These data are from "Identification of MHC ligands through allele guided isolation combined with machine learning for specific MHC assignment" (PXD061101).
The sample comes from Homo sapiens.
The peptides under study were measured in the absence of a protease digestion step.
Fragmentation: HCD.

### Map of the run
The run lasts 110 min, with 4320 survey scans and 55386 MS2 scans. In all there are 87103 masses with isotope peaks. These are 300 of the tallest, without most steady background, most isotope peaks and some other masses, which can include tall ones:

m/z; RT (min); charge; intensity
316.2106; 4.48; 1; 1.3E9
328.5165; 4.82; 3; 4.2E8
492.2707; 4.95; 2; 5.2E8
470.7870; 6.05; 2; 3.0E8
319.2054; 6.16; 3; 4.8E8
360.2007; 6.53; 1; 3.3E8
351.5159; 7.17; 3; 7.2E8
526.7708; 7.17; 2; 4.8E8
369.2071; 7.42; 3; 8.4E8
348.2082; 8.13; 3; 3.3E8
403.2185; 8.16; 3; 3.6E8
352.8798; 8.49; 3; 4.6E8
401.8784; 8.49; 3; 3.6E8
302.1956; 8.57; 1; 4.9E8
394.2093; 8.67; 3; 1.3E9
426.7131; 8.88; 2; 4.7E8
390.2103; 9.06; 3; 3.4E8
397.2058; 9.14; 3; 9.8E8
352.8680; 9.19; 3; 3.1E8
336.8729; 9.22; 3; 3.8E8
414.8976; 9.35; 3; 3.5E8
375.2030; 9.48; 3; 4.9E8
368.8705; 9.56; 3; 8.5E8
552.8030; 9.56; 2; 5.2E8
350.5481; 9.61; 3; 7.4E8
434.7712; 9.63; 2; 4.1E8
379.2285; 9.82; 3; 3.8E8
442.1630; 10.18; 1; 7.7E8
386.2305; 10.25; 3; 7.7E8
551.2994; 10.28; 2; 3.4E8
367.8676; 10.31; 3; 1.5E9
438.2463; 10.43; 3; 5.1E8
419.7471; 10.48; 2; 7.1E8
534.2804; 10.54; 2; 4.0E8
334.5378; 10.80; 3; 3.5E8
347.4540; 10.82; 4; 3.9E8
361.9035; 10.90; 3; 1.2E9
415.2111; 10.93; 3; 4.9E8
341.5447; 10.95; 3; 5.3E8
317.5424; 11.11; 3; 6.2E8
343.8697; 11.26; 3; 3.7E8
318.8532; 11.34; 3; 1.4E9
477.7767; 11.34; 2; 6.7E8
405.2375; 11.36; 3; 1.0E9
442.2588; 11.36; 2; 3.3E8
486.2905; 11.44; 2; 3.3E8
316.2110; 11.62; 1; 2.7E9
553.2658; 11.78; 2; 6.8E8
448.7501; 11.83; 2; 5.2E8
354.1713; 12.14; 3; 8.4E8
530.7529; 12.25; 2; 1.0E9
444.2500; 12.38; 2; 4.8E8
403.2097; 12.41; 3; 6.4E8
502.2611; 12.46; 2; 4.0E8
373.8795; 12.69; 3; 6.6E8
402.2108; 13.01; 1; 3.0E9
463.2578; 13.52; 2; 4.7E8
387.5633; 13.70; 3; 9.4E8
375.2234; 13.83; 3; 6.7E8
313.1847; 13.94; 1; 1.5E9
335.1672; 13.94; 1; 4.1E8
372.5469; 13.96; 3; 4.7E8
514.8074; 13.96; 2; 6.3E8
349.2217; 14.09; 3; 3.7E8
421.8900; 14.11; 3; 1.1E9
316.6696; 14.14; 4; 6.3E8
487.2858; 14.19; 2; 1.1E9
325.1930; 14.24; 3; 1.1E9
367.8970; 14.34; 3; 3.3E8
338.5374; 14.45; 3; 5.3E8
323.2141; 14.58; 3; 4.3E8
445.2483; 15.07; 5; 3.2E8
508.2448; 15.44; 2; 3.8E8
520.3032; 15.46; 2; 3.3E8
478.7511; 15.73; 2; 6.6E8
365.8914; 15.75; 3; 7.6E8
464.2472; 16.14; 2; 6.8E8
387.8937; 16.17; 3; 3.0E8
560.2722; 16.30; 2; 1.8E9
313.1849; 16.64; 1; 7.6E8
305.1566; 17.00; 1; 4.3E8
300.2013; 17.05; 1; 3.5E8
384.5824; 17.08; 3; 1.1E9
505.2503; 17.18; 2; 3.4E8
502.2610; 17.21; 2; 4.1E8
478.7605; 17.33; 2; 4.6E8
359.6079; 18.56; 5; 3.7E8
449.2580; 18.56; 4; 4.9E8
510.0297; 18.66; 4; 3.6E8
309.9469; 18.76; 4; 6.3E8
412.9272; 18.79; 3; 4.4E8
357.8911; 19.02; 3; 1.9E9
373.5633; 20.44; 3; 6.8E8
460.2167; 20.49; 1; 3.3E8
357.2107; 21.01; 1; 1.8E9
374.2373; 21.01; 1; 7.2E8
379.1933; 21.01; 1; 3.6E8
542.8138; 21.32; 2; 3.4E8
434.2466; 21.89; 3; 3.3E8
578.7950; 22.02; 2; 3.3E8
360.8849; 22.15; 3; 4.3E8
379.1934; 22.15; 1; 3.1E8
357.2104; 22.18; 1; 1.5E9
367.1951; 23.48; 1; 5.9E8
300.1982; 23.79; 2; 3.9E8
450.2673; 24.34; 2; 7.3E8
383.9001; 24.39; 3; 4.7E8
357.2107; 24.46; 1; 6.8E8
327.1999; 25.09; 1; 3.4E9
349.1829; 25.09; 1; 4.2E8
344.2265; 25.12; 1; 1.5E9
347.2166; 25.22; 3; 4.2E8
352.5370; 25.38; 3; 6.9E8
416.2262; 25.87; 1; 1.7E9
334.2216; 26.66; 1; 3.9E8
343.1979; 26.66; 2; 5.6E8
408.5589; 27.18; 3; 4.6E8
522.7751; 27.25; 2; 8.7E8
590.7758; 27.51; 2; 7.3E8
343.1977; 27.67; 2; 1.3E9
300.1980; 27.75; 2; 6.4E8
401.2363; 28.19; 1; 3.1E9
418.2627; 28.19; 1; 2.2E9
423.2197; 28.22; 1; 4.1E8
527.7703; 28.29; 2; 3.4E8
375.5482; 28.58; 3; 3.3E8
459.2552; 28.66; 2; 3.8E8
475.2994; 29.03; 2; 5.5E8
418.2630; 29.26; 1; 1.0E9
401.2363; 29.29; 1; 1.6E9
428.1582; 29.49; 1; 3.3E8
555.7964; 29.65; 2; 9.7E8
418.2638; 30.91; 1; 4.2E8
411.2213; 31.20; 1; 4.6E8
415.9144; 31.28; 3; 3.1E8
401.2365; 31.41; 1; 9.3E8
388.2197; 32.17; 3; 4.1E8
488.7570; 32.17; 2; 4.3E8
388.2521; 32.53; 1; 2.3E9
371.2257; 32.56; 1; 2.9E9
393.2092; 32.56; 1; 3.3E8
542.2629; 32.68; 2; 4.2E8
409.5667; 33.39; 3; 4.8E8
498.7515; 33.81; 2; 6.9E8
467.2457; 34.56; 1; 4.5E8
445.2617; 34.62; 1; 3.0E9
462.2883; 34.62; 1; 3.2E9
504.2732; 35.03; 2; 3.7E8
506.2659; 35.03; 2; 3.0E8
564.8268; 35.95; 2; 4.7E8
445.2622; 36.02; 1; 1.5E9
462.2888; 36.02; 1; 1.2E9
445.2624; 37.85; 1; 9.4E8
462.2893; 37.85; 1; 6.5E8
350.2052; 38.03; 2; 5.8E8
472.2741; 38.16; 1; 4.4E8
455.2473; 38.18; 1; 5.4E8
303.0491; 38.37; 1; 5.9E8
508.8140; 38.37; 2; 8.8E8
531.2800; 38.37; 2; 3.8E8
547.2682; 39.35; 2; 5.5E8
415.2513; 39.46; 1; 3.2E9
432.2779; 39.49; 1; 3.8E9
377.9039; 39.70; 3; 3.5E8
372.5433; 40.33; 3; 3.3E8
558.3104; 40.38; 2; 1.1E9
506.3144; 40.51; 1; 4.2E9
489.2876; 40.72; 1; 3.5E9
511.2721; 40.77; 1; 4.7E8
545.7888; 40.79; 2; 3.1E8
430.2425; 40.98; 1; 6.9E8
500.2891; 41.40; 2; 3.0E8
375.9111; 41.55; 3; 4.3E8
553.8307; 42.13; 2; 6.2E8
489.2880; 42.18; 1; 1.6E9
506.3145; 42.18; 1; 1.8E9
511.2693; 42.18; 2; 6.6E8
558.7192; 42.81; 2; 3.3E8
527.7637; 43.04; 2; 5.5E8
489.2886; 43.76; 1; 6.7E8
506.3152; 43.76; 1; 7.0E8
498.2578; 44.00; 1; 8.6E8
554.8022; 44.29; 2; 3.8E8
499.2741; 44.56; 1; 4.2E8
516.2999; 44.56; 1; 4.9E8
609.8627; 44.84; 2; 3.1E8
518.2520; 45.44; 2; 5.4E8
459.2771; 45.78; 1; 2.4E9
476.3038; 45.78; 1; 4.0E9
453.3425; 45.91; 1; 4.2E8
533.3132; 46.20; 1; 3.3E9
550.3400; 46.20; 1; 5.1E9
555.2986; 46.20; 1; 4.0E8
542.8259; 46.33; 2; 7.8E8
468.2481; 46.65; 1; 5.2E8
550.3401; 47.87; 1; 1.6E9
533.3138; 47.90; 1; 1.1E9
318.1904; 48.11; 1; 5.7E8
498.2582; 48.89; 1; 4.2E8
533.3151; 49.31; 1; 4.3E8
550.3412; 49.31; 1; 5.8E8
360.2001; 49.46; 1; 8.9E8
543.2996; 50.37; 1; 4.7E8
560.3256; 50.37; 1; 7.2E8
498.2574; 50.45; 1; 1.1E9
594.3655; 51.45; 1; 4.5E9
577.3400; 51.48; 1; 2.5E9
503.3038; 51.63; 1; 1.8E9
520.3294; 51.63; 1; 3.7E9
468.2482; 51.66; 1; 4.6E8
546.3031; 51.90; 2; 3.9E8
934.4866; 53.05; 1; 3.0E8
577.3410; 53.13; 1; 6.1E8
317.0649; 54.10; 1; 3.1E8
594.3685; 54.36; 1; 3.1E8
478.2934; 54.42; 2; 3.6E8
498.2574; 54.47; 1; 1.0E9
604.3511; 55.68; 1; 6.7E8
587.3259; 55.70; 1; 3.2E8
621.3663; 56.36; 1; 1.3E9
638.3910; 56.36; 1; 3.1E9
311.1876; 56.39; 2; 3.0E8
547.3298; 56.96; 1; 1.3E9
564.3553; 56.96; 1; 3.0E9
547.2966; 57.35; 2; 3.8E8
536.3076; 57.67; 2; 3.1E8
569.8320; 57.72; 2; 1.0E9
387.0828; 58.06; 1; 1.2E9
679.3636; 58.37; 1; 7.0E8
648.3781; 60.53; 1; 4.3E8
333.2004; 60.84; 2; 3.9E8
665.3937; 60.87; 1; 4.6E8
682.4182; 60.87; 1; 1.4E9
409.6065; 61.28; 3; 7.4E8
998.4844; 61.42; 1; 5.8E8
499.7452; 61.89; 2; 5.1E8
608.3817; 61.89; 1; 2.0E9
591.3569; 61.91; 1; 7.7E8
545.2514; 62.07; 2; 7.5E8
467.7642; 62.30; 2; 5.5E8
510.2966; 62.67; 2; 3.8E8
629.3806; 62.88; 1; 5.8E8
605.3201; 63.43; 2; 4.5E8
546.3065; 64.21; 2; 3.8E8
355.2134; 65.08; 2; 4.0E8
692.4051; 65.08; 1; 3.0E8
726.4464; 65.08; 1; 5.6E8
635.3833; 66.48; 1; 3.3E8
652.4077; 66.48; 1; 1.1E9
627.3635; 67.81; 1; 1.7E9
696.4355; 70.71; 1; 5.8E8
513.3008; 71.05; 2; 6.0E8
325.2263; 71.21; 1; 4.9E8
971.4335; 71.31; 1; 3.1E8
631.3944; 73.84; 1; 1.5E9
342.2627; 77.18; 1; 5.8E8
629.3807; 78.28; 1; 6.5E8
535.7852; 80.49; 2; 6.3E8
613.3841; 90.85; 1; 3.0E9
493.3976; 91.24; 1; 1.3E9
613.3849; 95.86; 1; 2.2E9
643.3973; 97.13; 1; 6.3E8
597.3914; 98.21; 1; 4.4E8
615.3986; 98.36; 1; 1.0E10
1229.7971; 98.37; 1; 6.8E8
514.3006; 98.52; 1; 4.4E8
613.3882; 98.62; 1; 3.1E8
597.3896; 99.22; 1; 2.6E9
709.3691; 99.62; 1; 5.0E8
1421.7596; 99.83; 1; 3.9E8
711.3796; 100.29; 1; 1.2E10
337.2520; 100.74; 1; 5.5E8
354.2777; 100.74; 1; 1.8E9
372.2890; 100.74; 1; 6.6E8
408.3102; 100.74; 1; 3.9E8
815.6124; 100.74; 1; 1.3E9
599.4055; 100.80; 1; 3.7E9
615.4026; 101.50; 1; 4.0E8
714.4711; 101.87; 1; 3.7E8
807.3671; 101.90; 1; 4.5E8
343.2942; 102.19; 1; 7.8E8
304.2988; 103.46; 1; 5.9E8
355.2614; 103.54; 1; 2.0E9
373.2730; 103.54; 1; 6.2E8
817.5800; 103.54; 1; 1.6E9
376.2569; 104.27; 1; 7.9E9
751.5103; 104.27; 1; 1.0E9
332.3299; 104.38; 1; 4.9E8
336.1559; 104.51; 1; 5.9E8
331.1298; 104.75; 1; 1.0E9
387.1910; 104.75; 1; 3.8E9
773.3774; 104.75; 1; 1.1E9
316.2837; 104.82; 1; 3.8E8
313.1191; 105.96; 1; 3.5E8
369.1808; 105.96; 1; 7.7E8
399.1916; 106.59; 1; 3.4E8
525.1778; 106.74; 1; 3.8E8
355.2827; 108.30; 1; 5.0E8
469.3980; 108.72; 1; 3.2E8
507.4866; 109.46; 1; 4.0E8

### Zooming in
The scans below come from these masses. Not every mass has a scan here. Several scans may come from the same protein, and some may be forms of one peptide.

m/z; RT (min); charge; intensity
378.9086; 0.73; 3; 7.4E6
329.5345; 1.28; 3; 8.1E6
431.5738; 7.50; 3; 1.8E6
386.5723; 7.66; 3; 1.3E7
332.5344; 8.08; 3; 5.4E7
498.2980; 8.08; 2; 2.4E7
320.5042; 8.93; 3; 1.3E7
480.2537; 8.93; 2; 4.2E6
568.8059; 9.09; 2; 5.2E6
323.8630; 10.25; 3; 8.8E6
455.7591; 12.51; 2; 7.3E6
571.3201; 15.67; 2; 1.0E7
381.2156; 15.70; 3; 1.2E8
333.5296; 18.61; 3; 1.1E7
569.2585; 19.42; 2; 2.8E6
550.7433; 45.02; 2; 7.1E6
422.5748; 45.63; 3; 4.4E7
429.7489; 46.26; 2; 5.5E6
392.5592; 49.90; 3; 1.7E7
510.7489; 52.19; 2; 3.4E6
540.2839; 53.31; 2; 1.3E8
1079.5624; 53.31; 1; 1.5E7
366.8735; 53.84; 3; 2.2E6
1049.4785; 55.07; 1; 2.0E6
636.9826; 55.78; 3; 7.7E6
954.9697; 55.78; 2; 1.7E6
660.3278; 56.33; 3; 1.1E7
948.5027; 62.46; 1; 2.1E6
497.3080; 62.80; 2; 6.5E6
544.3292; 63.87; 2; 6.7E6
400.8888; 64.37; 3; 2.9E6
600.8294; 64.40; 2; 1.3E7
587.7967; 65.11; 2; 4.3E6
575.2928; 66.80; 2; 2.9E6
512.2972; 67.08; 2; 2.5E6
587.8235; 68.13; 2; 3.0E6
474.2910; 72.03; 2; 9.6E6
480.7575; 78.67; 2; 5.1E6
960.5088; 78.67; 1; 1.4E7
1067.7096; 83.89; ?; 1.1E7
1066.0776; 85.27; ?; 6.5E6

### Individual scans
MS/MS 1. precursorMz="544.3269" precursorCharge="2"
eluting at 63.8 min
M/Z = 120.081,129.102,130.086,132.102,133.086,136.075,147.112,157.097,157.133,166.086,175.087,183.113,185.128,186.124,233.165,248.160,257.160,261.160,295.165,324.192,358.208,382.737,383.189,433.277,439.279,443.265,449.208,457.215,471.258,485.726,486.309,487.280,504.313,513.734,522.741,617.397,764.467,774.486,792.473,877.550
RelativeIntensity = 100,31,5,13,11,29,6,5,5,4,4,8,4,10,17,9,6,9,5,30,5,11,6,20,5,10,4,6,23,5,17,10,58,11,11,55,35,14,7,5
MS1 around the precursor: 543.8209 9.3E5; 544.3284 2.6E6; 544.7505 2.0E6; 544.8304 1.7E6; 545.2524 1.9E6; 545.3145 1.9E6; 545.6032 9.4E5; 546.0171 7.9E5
Matches: {"[Gln->pyro-Glu]-QVLFLAGKTK": "99%"}
Assignments:
120.081: imm. F
504.313: y_5
617.397: y_6
764.467: y_7
129.102: y_1-H2O
324.192: b_3
471.258: b_4
433.277: y_4
233.165: internal LF-CO
382.737: y_7++
186.124: internal GK
443.265: a_4
261.160: internal LF
248.160: y_2
183.113: a_2
147.112: y_1
257.160: internal AGK
439.279: y_8++
130.086: y_1-NH3
157.133: internal LA-CO
358.208: internal AGKT
877.550: y_8
185.128: internal LA

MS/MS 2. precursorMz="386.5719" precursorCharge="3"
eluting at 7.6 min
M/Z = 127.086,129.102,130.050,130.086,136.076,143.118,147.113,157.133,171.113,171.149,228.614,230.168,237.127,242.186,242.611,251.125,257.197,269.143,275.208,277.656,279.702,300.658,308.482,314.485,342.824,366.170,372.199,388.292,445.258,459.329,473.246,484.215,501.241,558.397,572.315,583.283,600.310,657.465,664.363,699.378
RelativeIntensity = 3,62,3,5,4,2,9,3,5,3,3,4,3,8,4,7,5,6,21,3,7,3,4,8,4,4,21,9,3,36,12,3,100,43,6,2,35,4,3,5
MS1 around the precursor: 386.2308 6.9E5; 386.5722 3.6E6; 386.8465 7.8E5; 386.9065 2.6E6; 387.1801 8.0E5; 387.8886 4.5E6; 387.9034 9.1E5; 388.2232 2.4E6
Matches: {"RTNEVVAIKK": "99%"}
Assignments:
501.241: b_4
129.102: y_1-H2O
558.397: y_5
459.329: y_4
600.310: b_5
372.199: b_3
275.208: y_2
473.246: a_4
388.292: y_3
147.113: y_1
242.186: internal IK
251.125: b_4++
279.702: y_5++
572.315: a_5
130.086: y_1-NH3
257.197: y_2-H2O
699.378: b_6
171.113: internal VA
242.611: b_4-NH3++
230.168: y_4++
657.465: y_6
300.658: b_5++
484.215: b_4-NH3
583.283: b_5-NH3
143.118: internal VA-CO

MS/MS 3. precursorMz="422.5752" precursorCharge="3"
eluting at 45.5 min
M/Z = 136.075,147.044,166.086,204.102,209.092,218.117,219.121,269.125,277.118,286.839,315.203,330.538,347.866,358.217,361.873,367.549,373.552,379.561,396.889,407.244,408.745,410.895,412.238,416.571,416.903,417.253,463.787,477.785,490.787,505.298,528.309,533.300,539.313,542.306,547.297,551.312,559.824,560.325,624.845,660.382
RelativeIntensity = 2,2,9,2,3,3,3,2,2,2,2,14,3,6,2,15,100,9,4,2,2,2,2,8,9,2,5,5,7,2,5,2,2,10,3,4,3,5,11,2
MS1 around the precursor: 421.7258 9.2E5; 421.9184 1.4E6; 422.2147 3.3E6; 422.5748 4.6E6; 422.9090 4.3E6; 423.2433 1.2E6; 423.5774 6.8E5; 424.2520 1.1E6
Matches: {"ERFLRRLEF": "90%"}
Assignments:
542.306: b_8-NH3++
166.086: y_1
379.561: y_8+++
416.903: p-NH3+++
416.571: p-H2O+++
490.787: y_7++
477.785: b_7-NH3++
560.325: y_8-NH3++
559.824: y_8-H2O++
547.297: y_4-NH3
417.253: y_6++
277.118: y_2-H2O
408.745: y_6-NH3++
269.125: b_2-NH3

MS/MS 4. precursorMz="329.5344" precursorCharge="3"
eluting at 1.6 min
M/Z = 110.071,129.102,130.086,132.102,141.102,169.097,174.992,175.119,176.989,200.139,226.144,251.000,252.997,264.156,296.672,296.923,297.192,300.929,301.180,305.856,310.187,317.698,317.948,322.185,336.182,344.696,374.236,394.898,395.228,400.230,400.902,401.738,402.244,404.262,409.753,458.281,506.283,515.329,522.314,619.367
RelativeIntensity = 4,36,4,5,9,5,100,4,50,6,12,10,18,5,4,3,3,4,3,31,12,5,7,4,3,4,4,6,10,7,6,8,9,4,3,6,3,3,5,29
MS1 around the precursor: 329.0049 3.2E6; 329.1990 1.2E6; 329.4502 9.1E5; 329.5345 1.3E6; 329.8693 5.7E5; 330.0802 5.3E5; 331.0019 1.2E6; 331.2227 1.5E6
Matches: {"APAKPPRHL": "99%"}
Assignments:
305.856: y_8+++
619.367: y_5
310.187: y_5++
141.102: a_2
458.281: y_8++
522.314: y_4
169.097: b_2
132.102: y_1
374.236: y_6++
110.071: imm. H
409.753: y_7++

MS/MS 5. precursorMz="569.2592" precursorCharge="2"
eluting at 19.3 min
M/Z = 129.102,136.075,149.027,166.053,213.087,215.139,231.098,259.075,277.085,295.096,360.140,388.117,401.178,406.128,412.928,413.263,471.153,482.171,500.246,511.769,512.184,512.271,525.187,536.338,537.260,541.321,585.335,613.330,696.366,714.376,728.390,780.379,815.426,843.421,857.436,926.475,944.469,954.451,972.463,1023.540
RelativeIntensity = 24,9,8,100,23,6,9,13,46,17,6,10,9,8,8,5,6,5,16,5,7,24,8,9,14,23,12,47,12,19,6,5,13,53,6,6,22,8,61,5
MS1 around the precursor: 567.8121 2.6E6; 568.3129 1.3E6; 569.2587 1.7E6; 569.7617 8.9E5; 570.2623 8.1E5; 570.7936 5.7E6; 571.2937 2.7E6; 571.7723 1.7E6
Matches: {"DERVITEEM[Oxidation]": "99%"}
Assignments:
166.053: y_1
972.463: b_8
843.421: b_7
613.330: b_5
277.085: y_2-H2O
944.469: a_8
714.376: b_6
295.096: y_2
500.246: b_4
537.260: p-CH4SO++
815.426: a_7
585.335: a_5
696.366: b_6-H2O
401.178: b_3
231.098: y_2-CH4SO
954.451: b_8-H2O
525.187: y_4
406.128: y_3-H2O
360.140: y_3-CH4SO
215.139: internal IT

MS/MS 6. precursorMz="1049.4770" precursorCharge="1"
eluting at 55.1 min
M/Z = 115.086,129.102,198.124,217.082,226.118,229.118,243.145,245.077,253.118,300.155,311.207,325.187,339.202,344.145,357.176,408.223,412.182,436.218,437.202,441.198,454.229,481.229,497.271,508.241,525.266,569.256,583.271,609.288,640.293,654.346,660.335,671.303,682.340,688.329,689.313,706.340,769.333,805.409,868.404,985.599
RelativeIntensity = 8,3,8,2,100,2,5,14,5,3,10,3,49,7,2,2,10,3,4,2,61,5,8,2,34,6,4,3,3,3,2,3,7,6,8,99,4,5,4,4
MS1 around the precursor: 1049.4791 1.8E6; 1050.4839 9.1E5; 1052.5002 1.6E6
Matches: {"DEVPQIDAY": "99%"}
Assignments:
706.340: y_6
454.229: internal EVPQ
339.202: internal PQI
525.266: internal PQIDA
245.077: b_2
689.313: y_6-NH3
682.340: b_6
344.145: b_3
569.256: b_5
688.329: y_6-H2O
805.409: y_7
481.229: y_4
253.118: y_2
868.404: b_8
300.155: internal IDA
609.288: y_5
654.346: a_6
325.187: internal VPQ
441.198: b_4
217.082: a_2
357.176: internal QID

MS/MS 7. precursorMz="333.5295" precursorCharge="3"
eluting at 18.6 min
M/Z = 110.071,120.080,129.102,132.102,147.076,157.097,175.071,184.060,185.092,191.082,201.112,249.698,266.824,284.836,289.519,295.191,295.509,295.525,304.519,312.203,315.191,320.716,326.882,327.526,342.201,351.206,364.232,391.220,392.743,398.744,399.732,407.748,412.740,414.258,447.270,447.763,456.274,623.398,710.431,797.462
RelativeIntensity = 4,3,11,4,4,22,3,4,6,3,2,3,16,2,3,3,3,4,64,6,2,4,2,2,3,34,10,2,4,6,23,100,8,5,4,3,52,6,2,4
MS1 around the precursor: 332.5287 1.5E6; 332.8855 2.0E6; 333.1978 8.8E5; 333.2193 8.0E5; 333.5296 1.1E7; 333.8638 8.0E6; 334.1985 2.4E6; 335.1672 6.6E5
Matches: {"SPSSPRVRL": "99%"}
Assignments:
407.748: y_7++
304.519: y_8+++
456.274: y_8++
157.097: a_2
364.232: y_6++
623.398: y_5-NH3
185.092: b_2
398.744: y_7-H2O++
312.203: y_5-NH3++
132.102: y_1
447.270: y_8-H2O++
797.462: y_7-NH3
320.716: y_5++
147.076: internal SS-CO
175.071: internal SS
447.763: y_8-NH3++
327.526: p-H2O+++
710.431: y_6-NH3

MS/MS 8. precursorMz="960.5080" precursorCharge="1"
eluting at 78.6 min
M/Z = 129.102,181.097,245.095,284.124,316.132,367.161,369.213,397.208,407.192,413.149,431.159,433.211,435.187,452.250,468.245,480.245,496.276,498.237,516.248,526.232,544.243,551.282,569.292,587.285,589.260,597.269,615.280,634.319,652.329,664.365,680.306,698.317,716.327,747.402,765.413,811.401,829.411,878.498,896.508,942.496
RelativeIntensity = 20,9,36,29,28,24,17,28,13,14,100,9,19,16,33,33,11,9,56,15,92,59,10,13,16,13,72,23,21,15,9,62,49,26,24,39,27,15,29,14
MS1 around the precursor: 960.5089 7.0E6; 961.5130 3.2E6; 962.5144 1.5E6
Matches: {"M[Oxidation]PADIATLL": "99%"}
Assignments:
431.159: b_4
544.243: b_5
615.280: b_6
698.317: b_7-H2O
551.282: b_6-CH4SO
516.248: a_5
716.327: b_7
811.401: b_8-H2O
245.095: b_2
480.245: b_5-CH4SO
468.245: internal PADIA
284.124: internal PAD
896.508: p-CH4SO
316.132: b_3
397.208: internal PADI
829.411: b_8
765.413: b_8-CH4SO
367.161: b_4-CH4SO
652.329: b_7-CH4SO
526.232: b_5-H2O
413.149: b_4-H2O
942.496: p-H2O
597.269: b_6-H2O
587.285: a_6
569.292: internal PADIAT
181.097: b_2-CH4SO

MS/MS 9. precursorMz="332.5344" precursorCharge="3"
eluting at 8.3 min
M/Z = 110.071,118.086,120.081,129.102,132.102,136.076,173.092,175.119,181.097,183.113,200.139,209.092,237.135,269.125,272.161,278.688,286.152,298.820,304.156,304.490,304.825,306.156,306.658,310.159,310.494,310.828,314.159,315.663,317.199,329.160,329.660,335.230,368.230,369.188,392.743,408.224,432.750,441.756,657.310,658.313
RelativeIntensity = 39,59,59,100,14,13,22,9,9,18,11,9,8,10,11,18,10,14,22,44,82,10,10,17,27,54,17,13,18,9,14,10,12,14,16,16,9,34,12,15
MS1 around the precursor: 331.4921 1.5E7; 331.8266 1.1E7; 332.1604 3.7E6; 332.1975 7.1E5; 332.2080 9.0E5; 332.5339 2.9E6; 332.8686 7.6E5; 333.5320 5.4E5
Matches: {"[Gln->pyro-Glu]-QPKAKAKEL": "90%"}
Assignments:
408.224: b_4
132.102: y_1
368.230: b_7++
181.097: a_2
209.092: b_2
432.750: b_8++

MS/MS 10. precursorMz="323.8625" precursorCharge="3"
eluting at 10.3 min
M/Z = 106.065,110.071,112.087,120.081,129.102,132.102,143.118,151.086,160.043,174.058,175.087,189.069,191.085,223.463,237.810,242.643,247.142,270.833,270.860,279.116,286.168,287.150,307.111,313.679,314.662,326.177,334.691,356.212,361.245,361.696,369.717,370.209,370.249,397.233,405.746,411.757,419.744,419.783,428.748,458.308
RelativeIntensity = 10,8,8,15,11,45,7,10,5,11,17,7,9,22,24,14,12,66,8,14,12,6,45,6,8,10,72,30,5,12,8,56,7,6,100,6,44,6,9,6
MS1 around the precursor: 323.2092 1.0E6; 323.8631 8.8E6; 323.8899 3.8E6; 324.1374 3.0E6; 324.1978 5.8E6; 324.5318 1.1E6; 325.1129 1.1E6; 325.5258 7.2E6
Matches: {"FRAHRAVL": "99%"}
Assignments:
334.691: b_5++
370.209: b_6++
132.102: y_1
419.744: b_7++
120.081: imm. F
286.168: b_2-H2O
361.696: b_6-NH3++
326.177: b_5-NH3++
112.087: imm. R-NH3
110.071: imm. H
411.757: y_7++
458.308: y_4
287.150: b_2-NH3

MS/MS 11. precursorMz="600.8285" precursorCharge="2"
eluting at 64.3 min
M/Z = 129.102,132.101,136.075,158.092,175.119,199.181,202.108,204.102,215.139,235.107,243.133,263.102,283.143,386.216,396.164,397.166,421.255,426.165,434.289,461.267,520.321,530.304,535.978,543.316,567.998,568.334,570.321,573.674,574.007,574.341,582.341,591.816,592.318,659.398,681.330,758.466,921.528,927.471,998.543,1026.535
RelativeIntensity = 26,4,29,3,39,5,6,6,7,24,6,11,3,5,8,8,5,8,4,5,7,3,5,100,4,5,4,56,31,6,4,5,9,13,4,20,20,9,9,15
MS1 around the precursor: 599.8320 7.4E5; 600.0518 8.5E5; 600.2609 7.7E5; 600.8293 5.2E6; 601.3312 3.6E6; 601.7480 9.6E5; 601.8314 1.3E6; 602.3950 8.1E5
Matches: {"DFYVRVFVR": "99%"}
Assignments:
543.316: y_8++
175.119: y_1
136.075: imm. Y
235.107: a_2
758.466: y_6-NH3
921.528: y_7-NH3
1026.535: b_8
659.398: y_5-NH3
263.102: b_2
927.471: b_7
998.543: a_8
592.318: p-NH3++
426.165: b_3
520.321: y_4
421.255: y_3
461.267: y_7-NH3++
681.330: b_5
158.092: y_1-NH3

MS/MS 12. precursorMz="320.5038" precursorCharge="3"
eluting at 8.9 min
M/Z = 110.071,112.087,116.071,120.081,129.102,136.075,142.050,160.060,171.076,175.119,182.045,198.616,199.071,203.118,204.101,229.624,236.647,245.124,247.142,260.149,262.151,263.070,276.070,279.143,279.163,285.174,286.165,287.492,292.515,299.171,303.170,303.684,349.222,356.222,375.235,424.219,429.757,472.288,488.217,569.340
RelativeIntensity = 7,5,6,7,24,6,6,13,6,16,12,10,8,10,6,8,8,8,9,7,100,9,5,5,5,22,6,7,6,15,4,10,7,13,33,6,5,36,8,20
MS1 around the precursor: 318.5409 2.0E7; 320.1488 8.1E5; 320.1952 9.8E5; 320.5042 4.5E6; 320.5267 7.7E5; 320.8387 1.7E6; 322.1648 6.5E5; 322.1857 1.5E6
Matches: {"DM[Oxidation]KPPISR": "90%", "GVM[Oxidation]SPPLSR": "5%"}
Assignments, assuming the first:
262.151: y_2
472.288: y_4
375.235: y_3
285.174: y_5++
569.340: y_5
175.119: y_1
299.171: p-CH4SO+++
263.070: b_2
236.647: y_4++
488.217: b_4
245.124: y_2-NH3
199.071: b_2-CH4SO
349.222: y_6++
424.219: b_4-CH4SO
112.087: imm. R-NH3

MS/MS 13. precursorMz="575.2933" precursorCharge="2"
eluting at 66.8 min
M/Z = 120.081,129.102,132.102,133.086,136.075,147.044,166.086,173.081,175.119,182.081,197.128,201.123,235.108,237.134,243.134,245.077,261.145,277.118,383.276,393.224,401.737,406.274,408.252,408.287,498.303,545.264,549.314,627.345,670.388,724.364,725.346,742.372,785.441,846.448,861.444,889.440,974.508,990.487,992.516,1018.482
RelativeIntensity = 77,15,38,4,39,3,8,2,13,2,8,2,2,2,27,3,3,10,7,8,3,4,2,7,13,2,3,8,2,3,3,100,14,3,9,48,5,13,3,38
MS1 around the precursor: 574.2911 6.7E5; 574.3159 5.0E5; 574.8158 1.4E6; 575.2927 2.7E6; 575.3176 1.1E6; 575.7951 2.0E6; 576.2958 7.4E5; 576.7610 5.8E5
Matches: {"RIIDEDFEL": "99%"}
Assignments:
742.372: b_6
120.081: imm. F
889.440: b_7
1018.482: b_8
132.102: y_1
243.134: y_2-H2O
990.487: a_8
498.303: b_4
277.118: internal FE
861.444: a_7
627.345: b_5
383.276: b_3
261.145: y_2
245.077: internal DE
725.346: b_6-NH3
724.364: b_6-H2O

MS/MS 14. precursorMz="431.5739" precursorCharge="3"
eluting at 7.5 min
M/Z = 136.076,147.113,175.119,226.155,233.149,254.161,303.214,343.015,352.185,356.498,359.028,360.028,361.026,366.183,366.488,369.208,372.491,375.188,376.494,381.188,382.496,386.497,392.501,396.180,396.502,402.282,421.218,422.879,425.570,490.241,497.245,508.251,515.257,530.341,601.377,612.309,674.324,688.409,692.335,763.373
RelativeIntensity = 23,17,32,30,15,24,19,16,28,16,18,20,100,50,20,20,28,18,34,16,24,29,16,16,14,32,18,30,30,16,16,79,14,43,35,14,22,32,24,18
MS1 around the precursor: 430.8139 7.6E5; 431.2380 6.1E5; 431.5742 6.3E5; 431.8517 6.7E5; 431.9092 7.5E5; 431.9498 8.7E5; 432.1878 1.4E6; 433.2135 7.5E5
Matches: {"RTYSPSAQVKR": "99%"}
Assignments:
508.251: b_4
530.341: y_4
601.377: y_5
402.282: y_3
688.409: y_6
175.119: y_1
425.570: p-H2O+++
692.335: b_6
136.076: imm. Y
674.324: b_6-H2O
303.214: y_2
421.218: b_3
763.373: b_7
490.241: b_4-H2O

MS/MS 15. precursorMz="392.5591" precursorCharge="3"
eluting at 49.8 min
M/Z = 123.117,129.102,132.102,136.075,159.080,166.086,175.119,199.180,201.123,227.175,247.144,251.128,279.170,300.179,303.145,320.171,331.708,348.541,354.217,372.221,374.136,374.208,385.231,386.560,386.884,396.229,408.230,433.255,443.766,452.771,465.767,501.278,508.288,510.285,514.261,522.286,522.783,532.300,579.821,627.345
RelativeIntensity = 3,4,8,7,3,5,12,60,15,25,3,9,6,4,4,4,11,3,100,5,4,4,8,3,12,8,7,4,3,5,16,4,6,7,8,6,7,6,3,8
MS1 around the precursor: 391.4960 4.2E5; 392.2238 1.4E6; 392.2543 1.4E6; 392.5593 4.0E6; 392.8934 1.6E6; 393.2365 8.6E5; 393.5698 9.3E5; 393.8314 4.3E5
Matches: {"DLRELFARR": "99%"}
Assignments:
354.217: y_8+++
465.767: y_7-NH3++
201.123: a_2
175.119: y_1
386.884: p-NH3+++
331.708: y_5++
627.345: b_5
396.229: y_6++
385.231: y_3-NH3
514.261: b_4
532.300: y_4-NH3
501.278: b_8++
386.560: p-H2O+++

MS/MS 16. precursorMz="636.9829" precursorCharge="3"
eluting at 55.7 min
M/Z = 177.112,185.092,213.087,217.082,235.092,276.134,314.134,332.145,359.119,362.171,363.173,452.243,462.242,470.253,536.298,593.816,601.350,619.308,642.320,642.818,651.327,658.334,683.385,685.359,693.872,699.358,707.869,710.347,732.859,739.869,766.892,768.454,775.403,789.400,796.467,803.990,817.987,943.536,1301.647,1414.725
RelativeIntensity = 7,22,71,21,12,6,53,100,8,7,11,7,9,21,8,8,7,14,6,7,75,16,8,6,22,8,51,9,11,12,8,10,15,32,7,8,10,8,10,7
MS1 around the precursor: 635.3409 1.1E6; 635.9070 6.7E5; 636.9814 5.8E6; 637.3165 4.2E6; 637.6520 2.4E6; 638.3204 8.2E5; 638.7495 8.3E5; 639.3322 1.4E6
Matches: {"VPRKSDLFQDDLYPDT": "99%"}
Assignments:
332.145: y_3
651.327: b_11++
213.087: internal PD
314.134: y_3-H2O
707.869: b_12++
789.400: b_13++
185.092: internal PD-CO
217.082: y_2-H2O
235.092: y_2
1301.647: b_11
593.816: b_10++
536.298: b_9++
943.536: b_8
683.385: b_6
359.119: internal QDD
699.358: b_12-NH3++
642.818: b_11-NH3++
796.467: b_7
1414.725: b_12
276.134: internal FQ
642.320: b_11-H2O++

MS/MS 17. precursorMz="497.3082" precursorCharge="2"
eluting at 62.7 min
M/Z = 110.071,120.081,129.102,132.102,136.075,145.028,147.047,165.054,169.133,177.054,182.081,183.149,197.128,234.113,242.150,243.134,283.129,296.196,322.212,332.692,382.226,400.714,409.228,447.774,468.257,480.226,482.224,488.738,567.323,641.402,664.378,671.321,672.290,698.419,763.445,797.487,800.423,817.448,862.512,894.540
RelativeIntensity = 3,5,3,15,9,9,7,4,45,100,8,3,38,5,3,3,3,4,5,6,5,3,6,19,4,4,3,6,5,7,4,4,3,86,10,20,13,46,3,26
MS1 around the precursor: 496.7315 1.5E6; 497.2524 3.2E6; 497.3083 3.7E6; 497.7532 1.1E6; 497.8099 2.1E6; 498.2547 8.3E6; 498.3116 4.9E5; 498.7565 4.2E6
Matches: {"VPVPRVDVL": "95%"}
Assignments:
698.419: y_6
169.133: a_2
197.128: b_2
894.540: y_8
797.487: y_7
447.774: y_8++
132.102: y_1
763.445: b_7
382.226: b_7++
567.323: internal PRVDV
468.257: internal PRVD
296.196: b_3
664.378: internal PVPRVD
862.512: b_8

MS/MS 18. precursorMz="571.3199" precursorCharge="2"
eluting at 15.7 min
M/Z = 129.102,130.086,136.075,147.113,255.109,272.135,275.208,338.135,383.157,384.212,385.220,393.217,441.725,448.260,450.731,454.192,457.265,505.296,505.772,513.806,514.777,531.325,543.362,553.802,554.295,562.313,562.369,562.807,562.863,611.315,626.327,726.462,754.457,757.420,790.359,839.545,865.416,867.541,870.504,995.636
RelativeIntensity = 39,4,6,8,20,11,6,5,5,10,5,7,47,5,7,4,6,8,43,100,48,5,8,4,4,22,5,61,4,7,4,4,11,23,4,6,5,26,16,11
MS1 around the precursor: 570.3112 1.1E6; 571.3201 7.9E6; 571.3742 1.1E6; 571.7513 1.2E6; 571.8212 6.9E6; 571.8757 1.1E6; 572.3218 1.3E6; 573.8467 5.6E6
Matches: {"DRIPERDKL": "99%"}
Assignments:
513.806: y_8++
562.807: p-NH3++
441.725: b_7++
505.772: b_8++
757.420: y_6
562.313: p-H2O++
255.109: b_2-NH3
870.504: y_7
272.135: b_2
384.212: b_6++
505.296: y_8-NH3++
611.315: b_5
531.325: y_4
865.416: b_7-NH3
385.220: b_3
626.327: internal PERDK

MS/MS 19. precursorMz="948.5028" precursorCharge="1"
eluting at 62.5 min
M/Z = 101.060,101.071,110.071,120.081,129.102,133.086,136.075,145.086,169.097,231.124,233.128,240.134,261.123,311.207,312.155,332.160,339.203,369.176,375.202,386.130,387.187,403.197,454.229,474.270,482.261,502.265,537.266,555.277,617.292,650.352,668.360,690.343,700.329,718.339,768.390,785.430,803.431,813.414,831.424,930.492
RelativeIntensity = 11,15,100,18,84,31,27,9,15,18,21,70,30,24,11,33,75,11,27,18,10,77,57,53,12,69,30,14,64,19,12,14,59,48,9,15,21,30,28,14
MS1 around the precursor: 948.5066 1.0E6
Matches: {"YPAAVDTIV": "99%"}
Assignments:
403.197: b_4
339.203: internal PAAV
240.134: internal PAA
502.265: b_5
617.292: b_6
700.329: b_7-H2O
454.229: internal PAAVD
474.270: a_5
718.339: b_7
332.160: b_3
813.414: b_8-H2O
261.123: b_2
831.424: b_8
136.075: imm. Y
375.202: a_4
803.431: a_8
233.128: a_2
930.492: p-H2O
555.277: internal PAAVDT
690.343: a_7
387.187: internal AVDT

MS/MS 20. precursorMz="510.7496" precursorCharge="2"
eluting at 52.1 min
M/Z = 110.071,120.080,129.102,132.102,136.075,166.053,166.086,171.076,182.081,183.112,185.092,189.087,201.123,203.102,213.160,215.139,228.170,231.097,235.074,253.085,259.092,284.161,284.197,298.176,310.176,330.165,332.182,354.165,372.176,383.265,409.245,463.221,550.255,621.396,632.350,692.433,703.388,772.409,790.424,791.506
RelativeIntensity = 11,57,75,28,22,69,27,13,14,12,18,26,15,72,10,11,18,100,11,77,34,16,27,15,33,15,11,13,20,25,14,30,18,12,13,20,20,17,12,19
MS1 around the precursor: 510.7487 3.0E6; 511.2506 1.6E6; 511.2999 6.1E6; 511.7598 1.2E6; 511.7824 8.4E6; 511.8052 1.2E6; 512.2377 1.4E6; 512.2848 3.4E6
Matches: {"EEIVSPLSM[Oxidation]": "99%"}
Assignments:
231.097: a_2
253.085: y_2
166.053: y_1
259.092: b_2
463.221: y_4
189.087: y_2-CH4SO
372.176: b_3
550.255: y_5
284.161: internal VSP
298.176: internal SPL
354.165: b_3-H2O
235.074: y_2-H2O
Another precursor seems to contribute: TEVAIVVKY, 2+, precursor 511.30. Ions: y_1 182.081, y_2 310.176, b_3 330.165, y_3 409.245, y_5 621.396, y_6 692.433, y_7 791.506

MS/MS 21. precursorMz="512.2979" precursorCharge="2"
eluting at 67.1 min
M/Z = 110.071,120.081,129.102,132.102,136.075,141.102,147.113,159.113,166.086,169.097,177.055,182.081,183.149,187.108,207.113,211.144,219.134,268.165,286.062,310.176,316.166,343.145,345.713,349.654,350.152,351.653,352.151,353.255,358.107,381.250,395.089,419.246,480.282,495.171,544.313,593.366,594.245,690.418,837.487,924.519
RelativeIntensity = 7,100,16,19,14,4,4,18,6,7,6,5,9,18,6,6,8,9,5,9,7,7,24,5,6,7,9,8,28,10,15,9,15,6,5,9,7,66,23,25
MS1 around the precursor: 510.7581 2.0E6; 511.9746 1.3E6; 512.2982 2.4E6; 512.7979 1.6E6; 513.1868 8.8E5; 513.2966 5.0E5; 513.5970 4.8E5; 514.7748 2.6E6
Matches: {"VSFPIGIYK": "99%"}
Assignments:
120.081: imm. F
690.418: y_6
924.519: y_8
345.713: y_6++
837.487: y_7
159.113: a_2
187.108: b_2
129.102: y_1-H2O
480.282: y_4
136.075: imm. Y
381.250: internal PIGI
419.246: y_7++
310.176: y_2
183.149: internal PI-CO
268.165: internal PIG
593.366: y_5
316.166: b_3-H2O
169.097: b_2-H2O
211.144: internal PI
544.313: b_5
147.113: y_1

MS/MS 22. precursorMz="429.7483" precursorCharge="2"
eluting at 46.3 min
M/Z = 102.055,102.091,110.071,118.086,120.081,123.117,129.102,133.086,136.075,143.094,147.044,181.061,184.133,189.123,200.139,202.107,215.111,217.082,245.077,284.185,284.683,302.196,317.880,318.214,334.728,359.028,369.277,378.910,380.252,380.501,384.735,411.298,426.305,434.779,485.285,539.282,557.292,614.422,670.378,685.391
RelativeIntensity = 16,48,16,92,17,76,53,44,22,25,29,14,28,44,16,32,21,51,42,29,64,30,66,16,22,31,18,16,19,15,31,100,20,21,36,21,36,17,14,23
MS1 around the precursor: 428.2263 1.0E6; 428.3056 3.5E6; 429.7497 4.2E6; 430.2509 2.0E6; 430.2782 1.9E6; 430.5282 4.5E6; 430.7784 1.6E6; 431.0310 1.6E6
Matches: {"DEAKLIAV": "80%"}
Assignments:
118.086: y_1
217.082: a_2
189.123: y_2
245.077: b_2
557.292: b_5
539.282: b_5-H2O
426.305: internal AKLI
614.422: y_6
102.055: imm. E
670.378: b_6

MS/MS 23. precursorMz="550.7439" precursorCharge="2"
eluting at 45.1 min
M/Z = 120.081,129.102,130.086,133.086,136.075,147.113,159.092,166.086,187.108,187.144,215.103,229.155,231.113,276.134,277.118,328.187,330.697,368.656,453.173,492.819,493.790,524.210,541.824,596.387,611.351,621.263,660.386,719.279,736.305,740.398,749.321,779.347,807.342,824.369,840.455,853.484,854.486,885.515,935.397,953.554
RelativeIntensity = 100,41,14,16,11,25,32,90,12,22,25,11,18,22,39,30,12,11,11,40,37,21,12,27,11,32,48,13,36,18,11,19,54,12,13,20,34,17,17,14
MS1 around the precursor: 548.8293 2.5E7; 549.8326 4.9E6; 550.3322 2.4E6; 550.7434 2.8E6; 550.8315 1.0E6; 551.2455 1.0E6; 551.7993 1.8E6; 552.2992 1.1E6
Matches: {"WPHEDAAQF": "90%"}
Assignments:
120.081: imm. F
166.086: y_1
807.342: b_7
277.118: y_2-NH3
736.305: b_6
159.092: imm. W
621.263: internal PHEDAA
276.134: y_2-H2O
779.347: a_7
935.397: b_8
453.173: internal HEDA
368.656: b_6++

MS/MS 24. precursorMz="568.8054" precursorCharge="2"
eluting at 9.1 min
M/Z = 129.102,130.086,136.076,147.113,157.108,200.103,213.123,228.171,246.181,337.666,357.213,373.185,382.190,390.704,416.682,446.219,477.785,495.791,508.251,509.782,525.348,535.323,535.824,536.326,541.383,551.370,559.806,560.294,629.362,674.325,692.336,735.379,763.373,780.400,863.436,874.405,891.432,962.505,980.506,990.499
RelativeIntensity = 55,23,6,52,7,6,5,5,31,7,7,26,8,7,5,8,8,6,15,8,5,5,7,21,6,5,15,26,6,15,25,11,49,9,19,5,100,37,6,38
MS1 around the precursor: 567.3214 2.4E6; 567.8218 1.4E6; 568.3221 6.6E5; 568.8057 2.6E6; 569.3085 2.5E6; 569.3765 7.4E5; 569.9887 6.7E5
Against scan 14, the neutral mass is about 156.10 Da lighter. Recurring here: scan 14's b_4, b_6 and b_7. Shifted by that mass: scan 14's y_2 to 147.113 (y_1 here), y_3 to 246.181 (y_2 here).
Matches: {"RTYSPSAQVK": "99%"}
Assignments:
891.432: b_8
129.102: y_1-H2O
147.113: y_1
763.373: b_7
990.499: b_9
962.505: a_9
246.181: y_2
560.294: p-NH3++
373.185: b_7-H2O++
692.336: b_6
130.086: y_1-NH3
863.436: a_8
508.251: b_4
674.325: b_6-H2O
559.806: p-H2O++
735.379: a_7
446.219: b_8++
382.190: b_7++
337.666: b_6-H2O++
357.213: y_3-NH3
200.103: internal AQ
629.362: y_6
980.506: y_9
136.076: imm. Y
228.171: y_2-H2O
874.405: b_8-NH3

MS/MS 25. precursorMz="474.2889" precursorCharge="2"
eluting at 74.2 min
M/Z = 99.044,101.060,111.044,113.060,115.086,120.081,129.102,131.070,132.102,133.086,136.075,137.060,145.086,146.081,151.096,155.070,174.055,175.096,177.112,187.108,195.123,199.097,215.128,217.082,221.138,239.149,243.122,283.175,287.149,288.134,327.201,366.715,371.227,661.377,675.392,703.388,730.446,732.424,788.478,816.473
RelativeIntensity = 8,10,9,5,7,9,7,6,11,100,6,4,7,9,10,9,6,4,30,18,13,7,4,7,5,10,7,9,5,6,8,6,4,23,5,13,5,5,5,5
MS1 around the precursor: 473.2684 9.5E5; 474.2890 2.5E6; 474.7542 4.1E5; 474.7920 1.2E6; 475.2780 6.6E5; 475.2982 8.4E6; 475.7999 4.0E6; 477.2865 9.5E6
Matches: no peptide assigned

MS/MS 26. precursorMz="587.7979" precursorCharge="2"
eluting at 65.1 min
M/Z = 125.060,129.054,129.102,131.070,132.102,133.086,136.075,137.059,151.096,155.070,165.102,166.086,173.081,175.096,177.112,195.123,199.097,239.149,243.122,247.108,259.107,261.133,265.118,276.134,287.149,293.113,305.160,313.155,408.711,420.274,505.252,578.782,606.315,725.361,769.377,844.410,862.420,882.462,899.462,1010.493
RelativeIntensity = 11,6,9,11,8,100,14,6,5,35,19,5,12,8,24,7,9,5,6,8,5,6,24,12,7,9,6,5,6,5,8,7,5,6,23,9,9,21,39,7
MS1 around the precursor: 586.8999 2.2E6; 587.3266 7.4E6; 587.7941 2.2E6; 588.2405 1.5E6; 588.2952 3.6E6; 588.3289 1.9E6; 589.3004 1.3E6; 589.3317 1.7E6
Matches: {"FQFERYTAL": "90%"}
Assignments:
899.462: y_7
136.075: imm. Y
276.134: b_2
505.252: y_8-H2O++
132.102: y_1
578.782: p-H2O++
1010.493: y_8-NH3
606.315: y_5-NH3
259.107: b_2-NH3

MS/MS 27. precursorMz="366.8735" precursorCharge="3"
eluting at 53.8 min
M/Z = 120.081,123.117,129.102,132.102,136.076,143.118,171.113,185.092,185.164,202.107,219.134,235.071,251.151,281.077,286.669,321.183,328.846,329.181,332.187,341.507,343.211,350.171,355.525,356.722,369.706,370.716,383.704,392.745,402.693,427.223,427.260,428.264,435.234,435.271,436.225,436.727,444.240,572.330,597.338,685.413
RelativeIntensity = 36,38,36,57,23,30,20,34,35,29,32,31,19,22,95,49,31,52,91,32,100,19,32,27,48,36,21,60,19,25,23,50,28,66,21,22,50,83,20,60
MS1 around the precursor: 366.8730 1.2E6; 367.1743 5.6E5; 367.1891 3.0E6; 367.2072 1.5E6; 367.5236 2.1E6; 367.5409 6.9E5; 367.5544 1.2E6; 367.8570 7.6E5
Matches: {"LEGNFLHRL": "30%", "LLNQKPEGSI": "5%"}
Assignments, assuming the first:
343.211: y_5++
685.413: y_5
132.102: y_1
329.181: y_8+++
120.081: imm. F

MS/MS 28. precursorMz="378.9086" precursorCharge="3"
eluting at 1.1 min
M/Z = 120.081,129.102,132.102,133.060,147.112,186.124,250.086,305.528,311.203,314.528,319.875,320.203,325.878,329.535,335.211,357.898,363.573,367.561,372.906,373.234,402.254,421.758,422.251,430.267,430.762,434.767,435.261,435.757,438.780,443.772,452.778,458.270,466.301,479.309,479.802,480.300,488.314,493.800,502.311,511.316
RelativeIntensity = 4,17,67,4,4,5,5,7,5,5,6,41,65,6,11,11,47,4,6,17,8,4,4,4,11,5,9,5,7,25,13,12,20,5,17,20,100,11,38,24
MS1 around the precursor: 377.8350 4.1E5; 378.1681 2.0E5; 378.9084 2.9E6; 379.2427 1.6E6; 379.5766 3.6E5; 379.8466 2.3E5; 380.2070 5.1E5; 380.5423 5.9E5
Matches: {"KRFSRKTVL": "90%"}
Assignments:
132.102: y_1
502.311: b_8++
443.772: b_7-H2O++
373.234: p-NH3+++
452.778: b_7++
493.800: b_8-NH3++
402.254: b_6++
372.906: p-H2O+++
120.081: imm. F

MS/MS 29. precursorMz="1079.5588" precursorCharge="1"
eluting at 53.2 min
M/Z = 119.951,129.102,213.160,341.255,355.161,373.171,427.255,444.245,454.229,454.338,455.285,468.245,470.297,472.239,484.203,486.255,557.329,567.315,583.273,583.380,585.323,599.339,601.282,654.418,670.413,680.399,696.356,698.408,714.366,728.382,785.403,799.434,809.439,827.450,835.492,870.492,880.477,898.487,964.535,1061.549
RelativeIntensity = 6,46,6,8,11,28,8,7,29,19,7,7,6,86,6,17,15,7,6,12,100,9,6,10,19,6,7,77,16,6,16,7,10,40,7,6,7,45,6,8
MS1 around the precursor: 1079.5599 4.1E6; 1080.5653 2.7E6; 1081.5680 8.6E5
Matches: {"DEKVLIEAY": "99%"}
Assignments:
585.323: b_5
472.239: b_4
698.408: b_6
898.487: b_8
827.450: b_7
454.229: b_4-H2O
373.171: b_3
670.413: a_6
454.338: internal KVLI
557.329: a_5
809.439: b_7-H2O
341.255: internal KVL
427.255: internal LIEA
1061.549: p-H2O
835.492: y_7
880.477: b_8-H2O
444.245: a_4
567.315: b_5-H2O
455.285: internal VLIE
680.399: b_6-H2O
964.535: y_8
870.492: a_8
470.297: internal EKVL
213.160: internal VL

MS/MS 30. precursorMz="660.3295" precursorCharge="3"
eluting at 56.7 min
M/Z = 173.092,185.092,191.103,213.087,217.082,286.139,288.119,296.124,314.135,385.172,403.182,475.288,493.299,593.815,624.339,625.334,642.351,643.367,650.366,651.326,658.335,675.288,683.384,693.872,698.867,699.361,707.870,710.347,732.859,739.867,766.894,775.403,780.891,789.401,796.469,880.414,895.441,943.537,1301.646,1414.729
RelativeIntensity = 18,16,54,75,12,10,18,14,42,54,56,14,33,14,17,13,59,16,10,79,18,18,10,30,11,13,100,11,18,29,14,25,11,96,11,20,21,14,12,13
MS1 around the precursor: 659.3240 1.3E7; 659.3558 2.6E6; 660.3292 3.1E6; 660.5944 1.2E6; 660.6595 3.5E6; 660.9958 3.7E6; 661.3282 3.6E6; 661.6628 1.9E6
Relative to scan 16, this peptide measures about 70.04 Da heavier. Shared peaks include scan 16's b_7, b_8, b_10++, b_11, b_11++, b_12, b_12++ and b_13++.
Matches: {"VPRKSDLFQDDLYPDTA-[Amidated]": "90%"}
Assignments:
707.870: b_12++
789.401: b_13++
651.326: b_11++
314.135: internal PDT
895.441: b_15++
296.124: internal PDT-H2O
943.537: b_8
593.815: b_10++
699.361: b_12-NH3++
1414.729: b_12
1301.646: b_11
698.867: b_12-H2O++
780.891: b_13-NH3++
796.469: b_7
683.384: b_6

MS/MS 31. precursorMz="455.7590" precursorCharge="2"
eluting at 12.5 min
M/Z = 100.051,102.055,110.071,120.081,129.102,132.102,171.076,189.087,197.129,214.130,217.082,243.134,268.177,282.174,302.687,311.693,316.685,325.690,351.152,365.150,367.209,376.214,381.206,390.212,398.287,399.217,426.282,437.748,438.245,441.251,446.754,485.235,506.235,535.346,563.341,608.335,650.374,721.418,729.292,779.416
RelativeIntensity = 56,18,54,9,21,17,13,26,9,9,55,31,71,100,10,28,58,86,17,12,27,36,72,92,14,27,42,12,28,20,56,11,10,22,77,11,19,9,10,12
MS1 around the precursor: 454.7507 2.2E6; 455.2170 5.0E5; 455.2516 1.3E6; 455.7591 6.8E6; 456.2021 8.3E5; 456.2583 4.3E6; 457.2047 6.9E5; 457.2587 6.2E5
Matches: {"GRVIHSEL": "99%"}
Assignments:
282.174: b_5++
390.212: b_7++
325.690: b_6++
563.341: b_5
381.206: b_7-H2O++
316.685: b_6-H2O++
446.754: p-H2O++
217.082: internal SE
110.071: imm. H
426.282: b_4
243.134: y_2-H2O
189.087: internal SE-CO
535.346: a_5
650.374: b_6
102.055: imm. E
132.102: y_1
398.287: a_4
779.416: b_7
485.235: y_4
214.130: b_2

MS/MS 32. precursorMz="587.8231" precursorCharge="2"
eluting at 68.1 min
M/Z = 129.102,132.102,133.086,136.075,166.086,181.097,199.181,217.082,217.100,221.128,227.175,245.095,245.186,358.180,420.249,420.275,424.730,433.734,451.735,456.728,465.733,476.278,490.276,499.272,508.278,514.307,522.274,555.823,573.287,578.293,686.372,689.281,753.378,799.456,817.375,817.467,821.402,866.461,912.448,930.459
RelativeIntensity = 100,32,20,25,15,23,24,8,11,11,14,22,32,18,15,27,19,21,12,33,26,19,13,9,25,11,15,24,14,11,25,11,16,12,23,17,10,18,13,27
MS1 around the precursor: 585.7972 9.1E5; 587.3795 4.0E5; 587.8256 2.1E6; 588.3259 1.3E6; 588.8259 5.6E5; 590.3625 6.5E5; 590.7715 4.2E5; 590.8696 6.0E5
Matches: {"M[Oxidation]PLDDTKLII": "99%"}
Assignments:
456.728: b_8-H2O++
132.102: y_1
245.186: y_2
930.459: b_8
465.733: b_8++
555.823: p-CH4SO++
817.375: b_7
181.097: b_2-CH4SO
245.095: b_2
358.180: b_3
866.461: b_8-CH4SO
817.467: y_7
753.378: b_7-CH4SO
522.274: b_9++
227.175: y_2-H2O
912.448: b_8-H2O
799.456: y_7-H2O
217.100: a_2
689.281: b_6
514.307: y_9++

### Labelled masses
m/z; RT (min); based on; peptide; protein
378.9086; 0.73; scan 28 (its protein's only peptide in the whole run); KRFSRKTVL; VRK1 (rests on one peptide)
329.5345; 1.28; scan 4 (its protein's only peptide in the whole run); APAKPPRHL; WDR44 (rests on one peptide)
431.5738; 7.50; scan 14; RTYSPSAQVKR; RIN1
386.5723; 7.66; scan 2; RTNEVVAIKK; TAOK1
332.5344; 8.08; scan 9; [Gln->pyro-Glu]-QPKAKAKEL; CKAP5
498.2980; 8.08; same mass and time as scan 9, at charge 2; [Gln->pyro-Glu]-QPKAKAKEL; CKAP5
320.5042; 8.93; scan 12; DM[Oxidation]KPPISR; SCAF4
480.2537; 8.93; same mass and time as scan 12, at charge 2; DM[Oxidation]KPPISR; SCAF4
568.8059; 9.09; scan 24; RTYSPSAQVK; RIN1
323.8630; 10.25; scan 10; FRAHRAVL; ZBTB22 (or a close relative)
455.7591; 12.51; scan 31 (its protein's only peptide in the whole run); GRVIHSEL; CD109 (rests on one peptide)
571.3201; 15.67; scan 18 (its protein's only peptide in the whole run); DRIPERDKL; UPF3B (rests on one peptide)
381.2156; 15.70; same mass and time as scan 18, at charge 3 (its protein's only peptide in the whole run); DRIPERDKL; UPF3B (rests on one peptide)
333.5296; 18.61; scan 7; SPSSPRVRL; LIMD1
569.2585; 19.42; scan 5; DERVITEEM[Oxidation]; EPB41L2
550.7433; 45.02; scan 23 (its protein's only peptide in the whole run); WPHEDAAQF; SRPK2 (rests on one peptide)
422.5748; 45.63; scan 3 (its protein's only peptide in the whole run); ERFLRRLEF; RIPOR1 (rests on one peptide)
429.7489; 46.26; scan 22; DEAKLIAV (uncertain); CKAP5, if the peptide is right
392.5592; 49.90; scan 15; DLRELFARR; EXOC1
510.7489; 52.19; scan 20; EEIVSPLSM[Oxidation]; STIM1
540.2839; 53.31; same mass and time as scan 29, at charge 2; DEKVLIEAY; UBR2
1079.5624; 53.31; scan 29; DEKVLIEAY; UBR2
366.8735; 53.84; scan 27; LEGNFLHRL (only a guess); LRRC20, if the peptide is right
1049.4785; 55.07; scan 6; DEVPQIDAY; CKAP5
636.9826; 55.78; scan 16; VPRKSDLFQDDLYPDT; CORO1C (or a close relative)
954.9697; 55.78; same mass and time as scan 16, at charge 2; VPRKSDLFQDDLYPDT; CORO1C (or a close relative)
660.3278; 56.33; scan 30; VPRKSDLFQDDLYPDTA-[Amidated]; CORO1C (or a close relative)
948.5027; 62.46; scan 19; YPAAVDTIV; MCTS1 (or a close relative)
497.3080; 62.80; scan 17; VPVPRVDVL; PFAS
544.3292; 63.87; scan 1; [Gln->pyro-Glu]-QVLFLAGKTK; UBR2
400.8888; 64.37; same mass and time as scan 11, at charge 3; DFYVRVFVR; TRMT1
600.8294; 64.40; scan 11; DFYVRVFVR; TRMT1
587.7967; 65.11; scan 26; FQFERYTAL; UBR2
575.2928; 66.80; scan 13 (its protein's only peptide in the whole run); RIIDEDFEL; MYLK (rests on one peptide)
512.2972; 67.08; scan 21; VSFPIGIYK; LRRC20
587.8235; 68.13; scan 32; M[Oxidation]PLDDTKLII; XPO6
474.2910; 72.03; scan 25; unknown; -
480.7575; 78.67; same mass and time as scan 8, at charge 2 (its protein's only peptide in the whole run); M[Oxidation]PADIATLL; SMARCAD1 (rests on one peptide)
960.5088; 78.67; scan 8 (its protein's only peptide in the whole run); M[Oxidation]PADIATLL; SMARCAD1 (rests on one peptide)
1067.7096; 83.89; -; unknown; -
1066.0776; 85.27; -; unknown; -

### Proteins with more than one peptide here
- Scans 1, 26 and 29: 3 peptides of E3 ubiquitin-protein ligase UBR2 (UBR2, Q8IWV8). These scans cover residues 458-466, 558-566 and 1680-1689 of its 1755 residues.
- Scans 6 and 9: 2 peptides of Cytoskeleton-associated protein 5 (CKAP5, Q14008). These scans cover residues 100-108 and 260-268 of its 2032 residues. Scan 22 may belong here too.
- Scans 14 and 24: 2 peptides of Ras and Rab interactor 1 (RIN1, Q13671). These scans cover residues 504-514 of its 783 residues.
- Scans 16 and 30: 2 peptides of Coronin-1C (CORO1C, Q9ULV4). These scans cover residues 350-366 of its 474 residues. Each could also come from a close relative.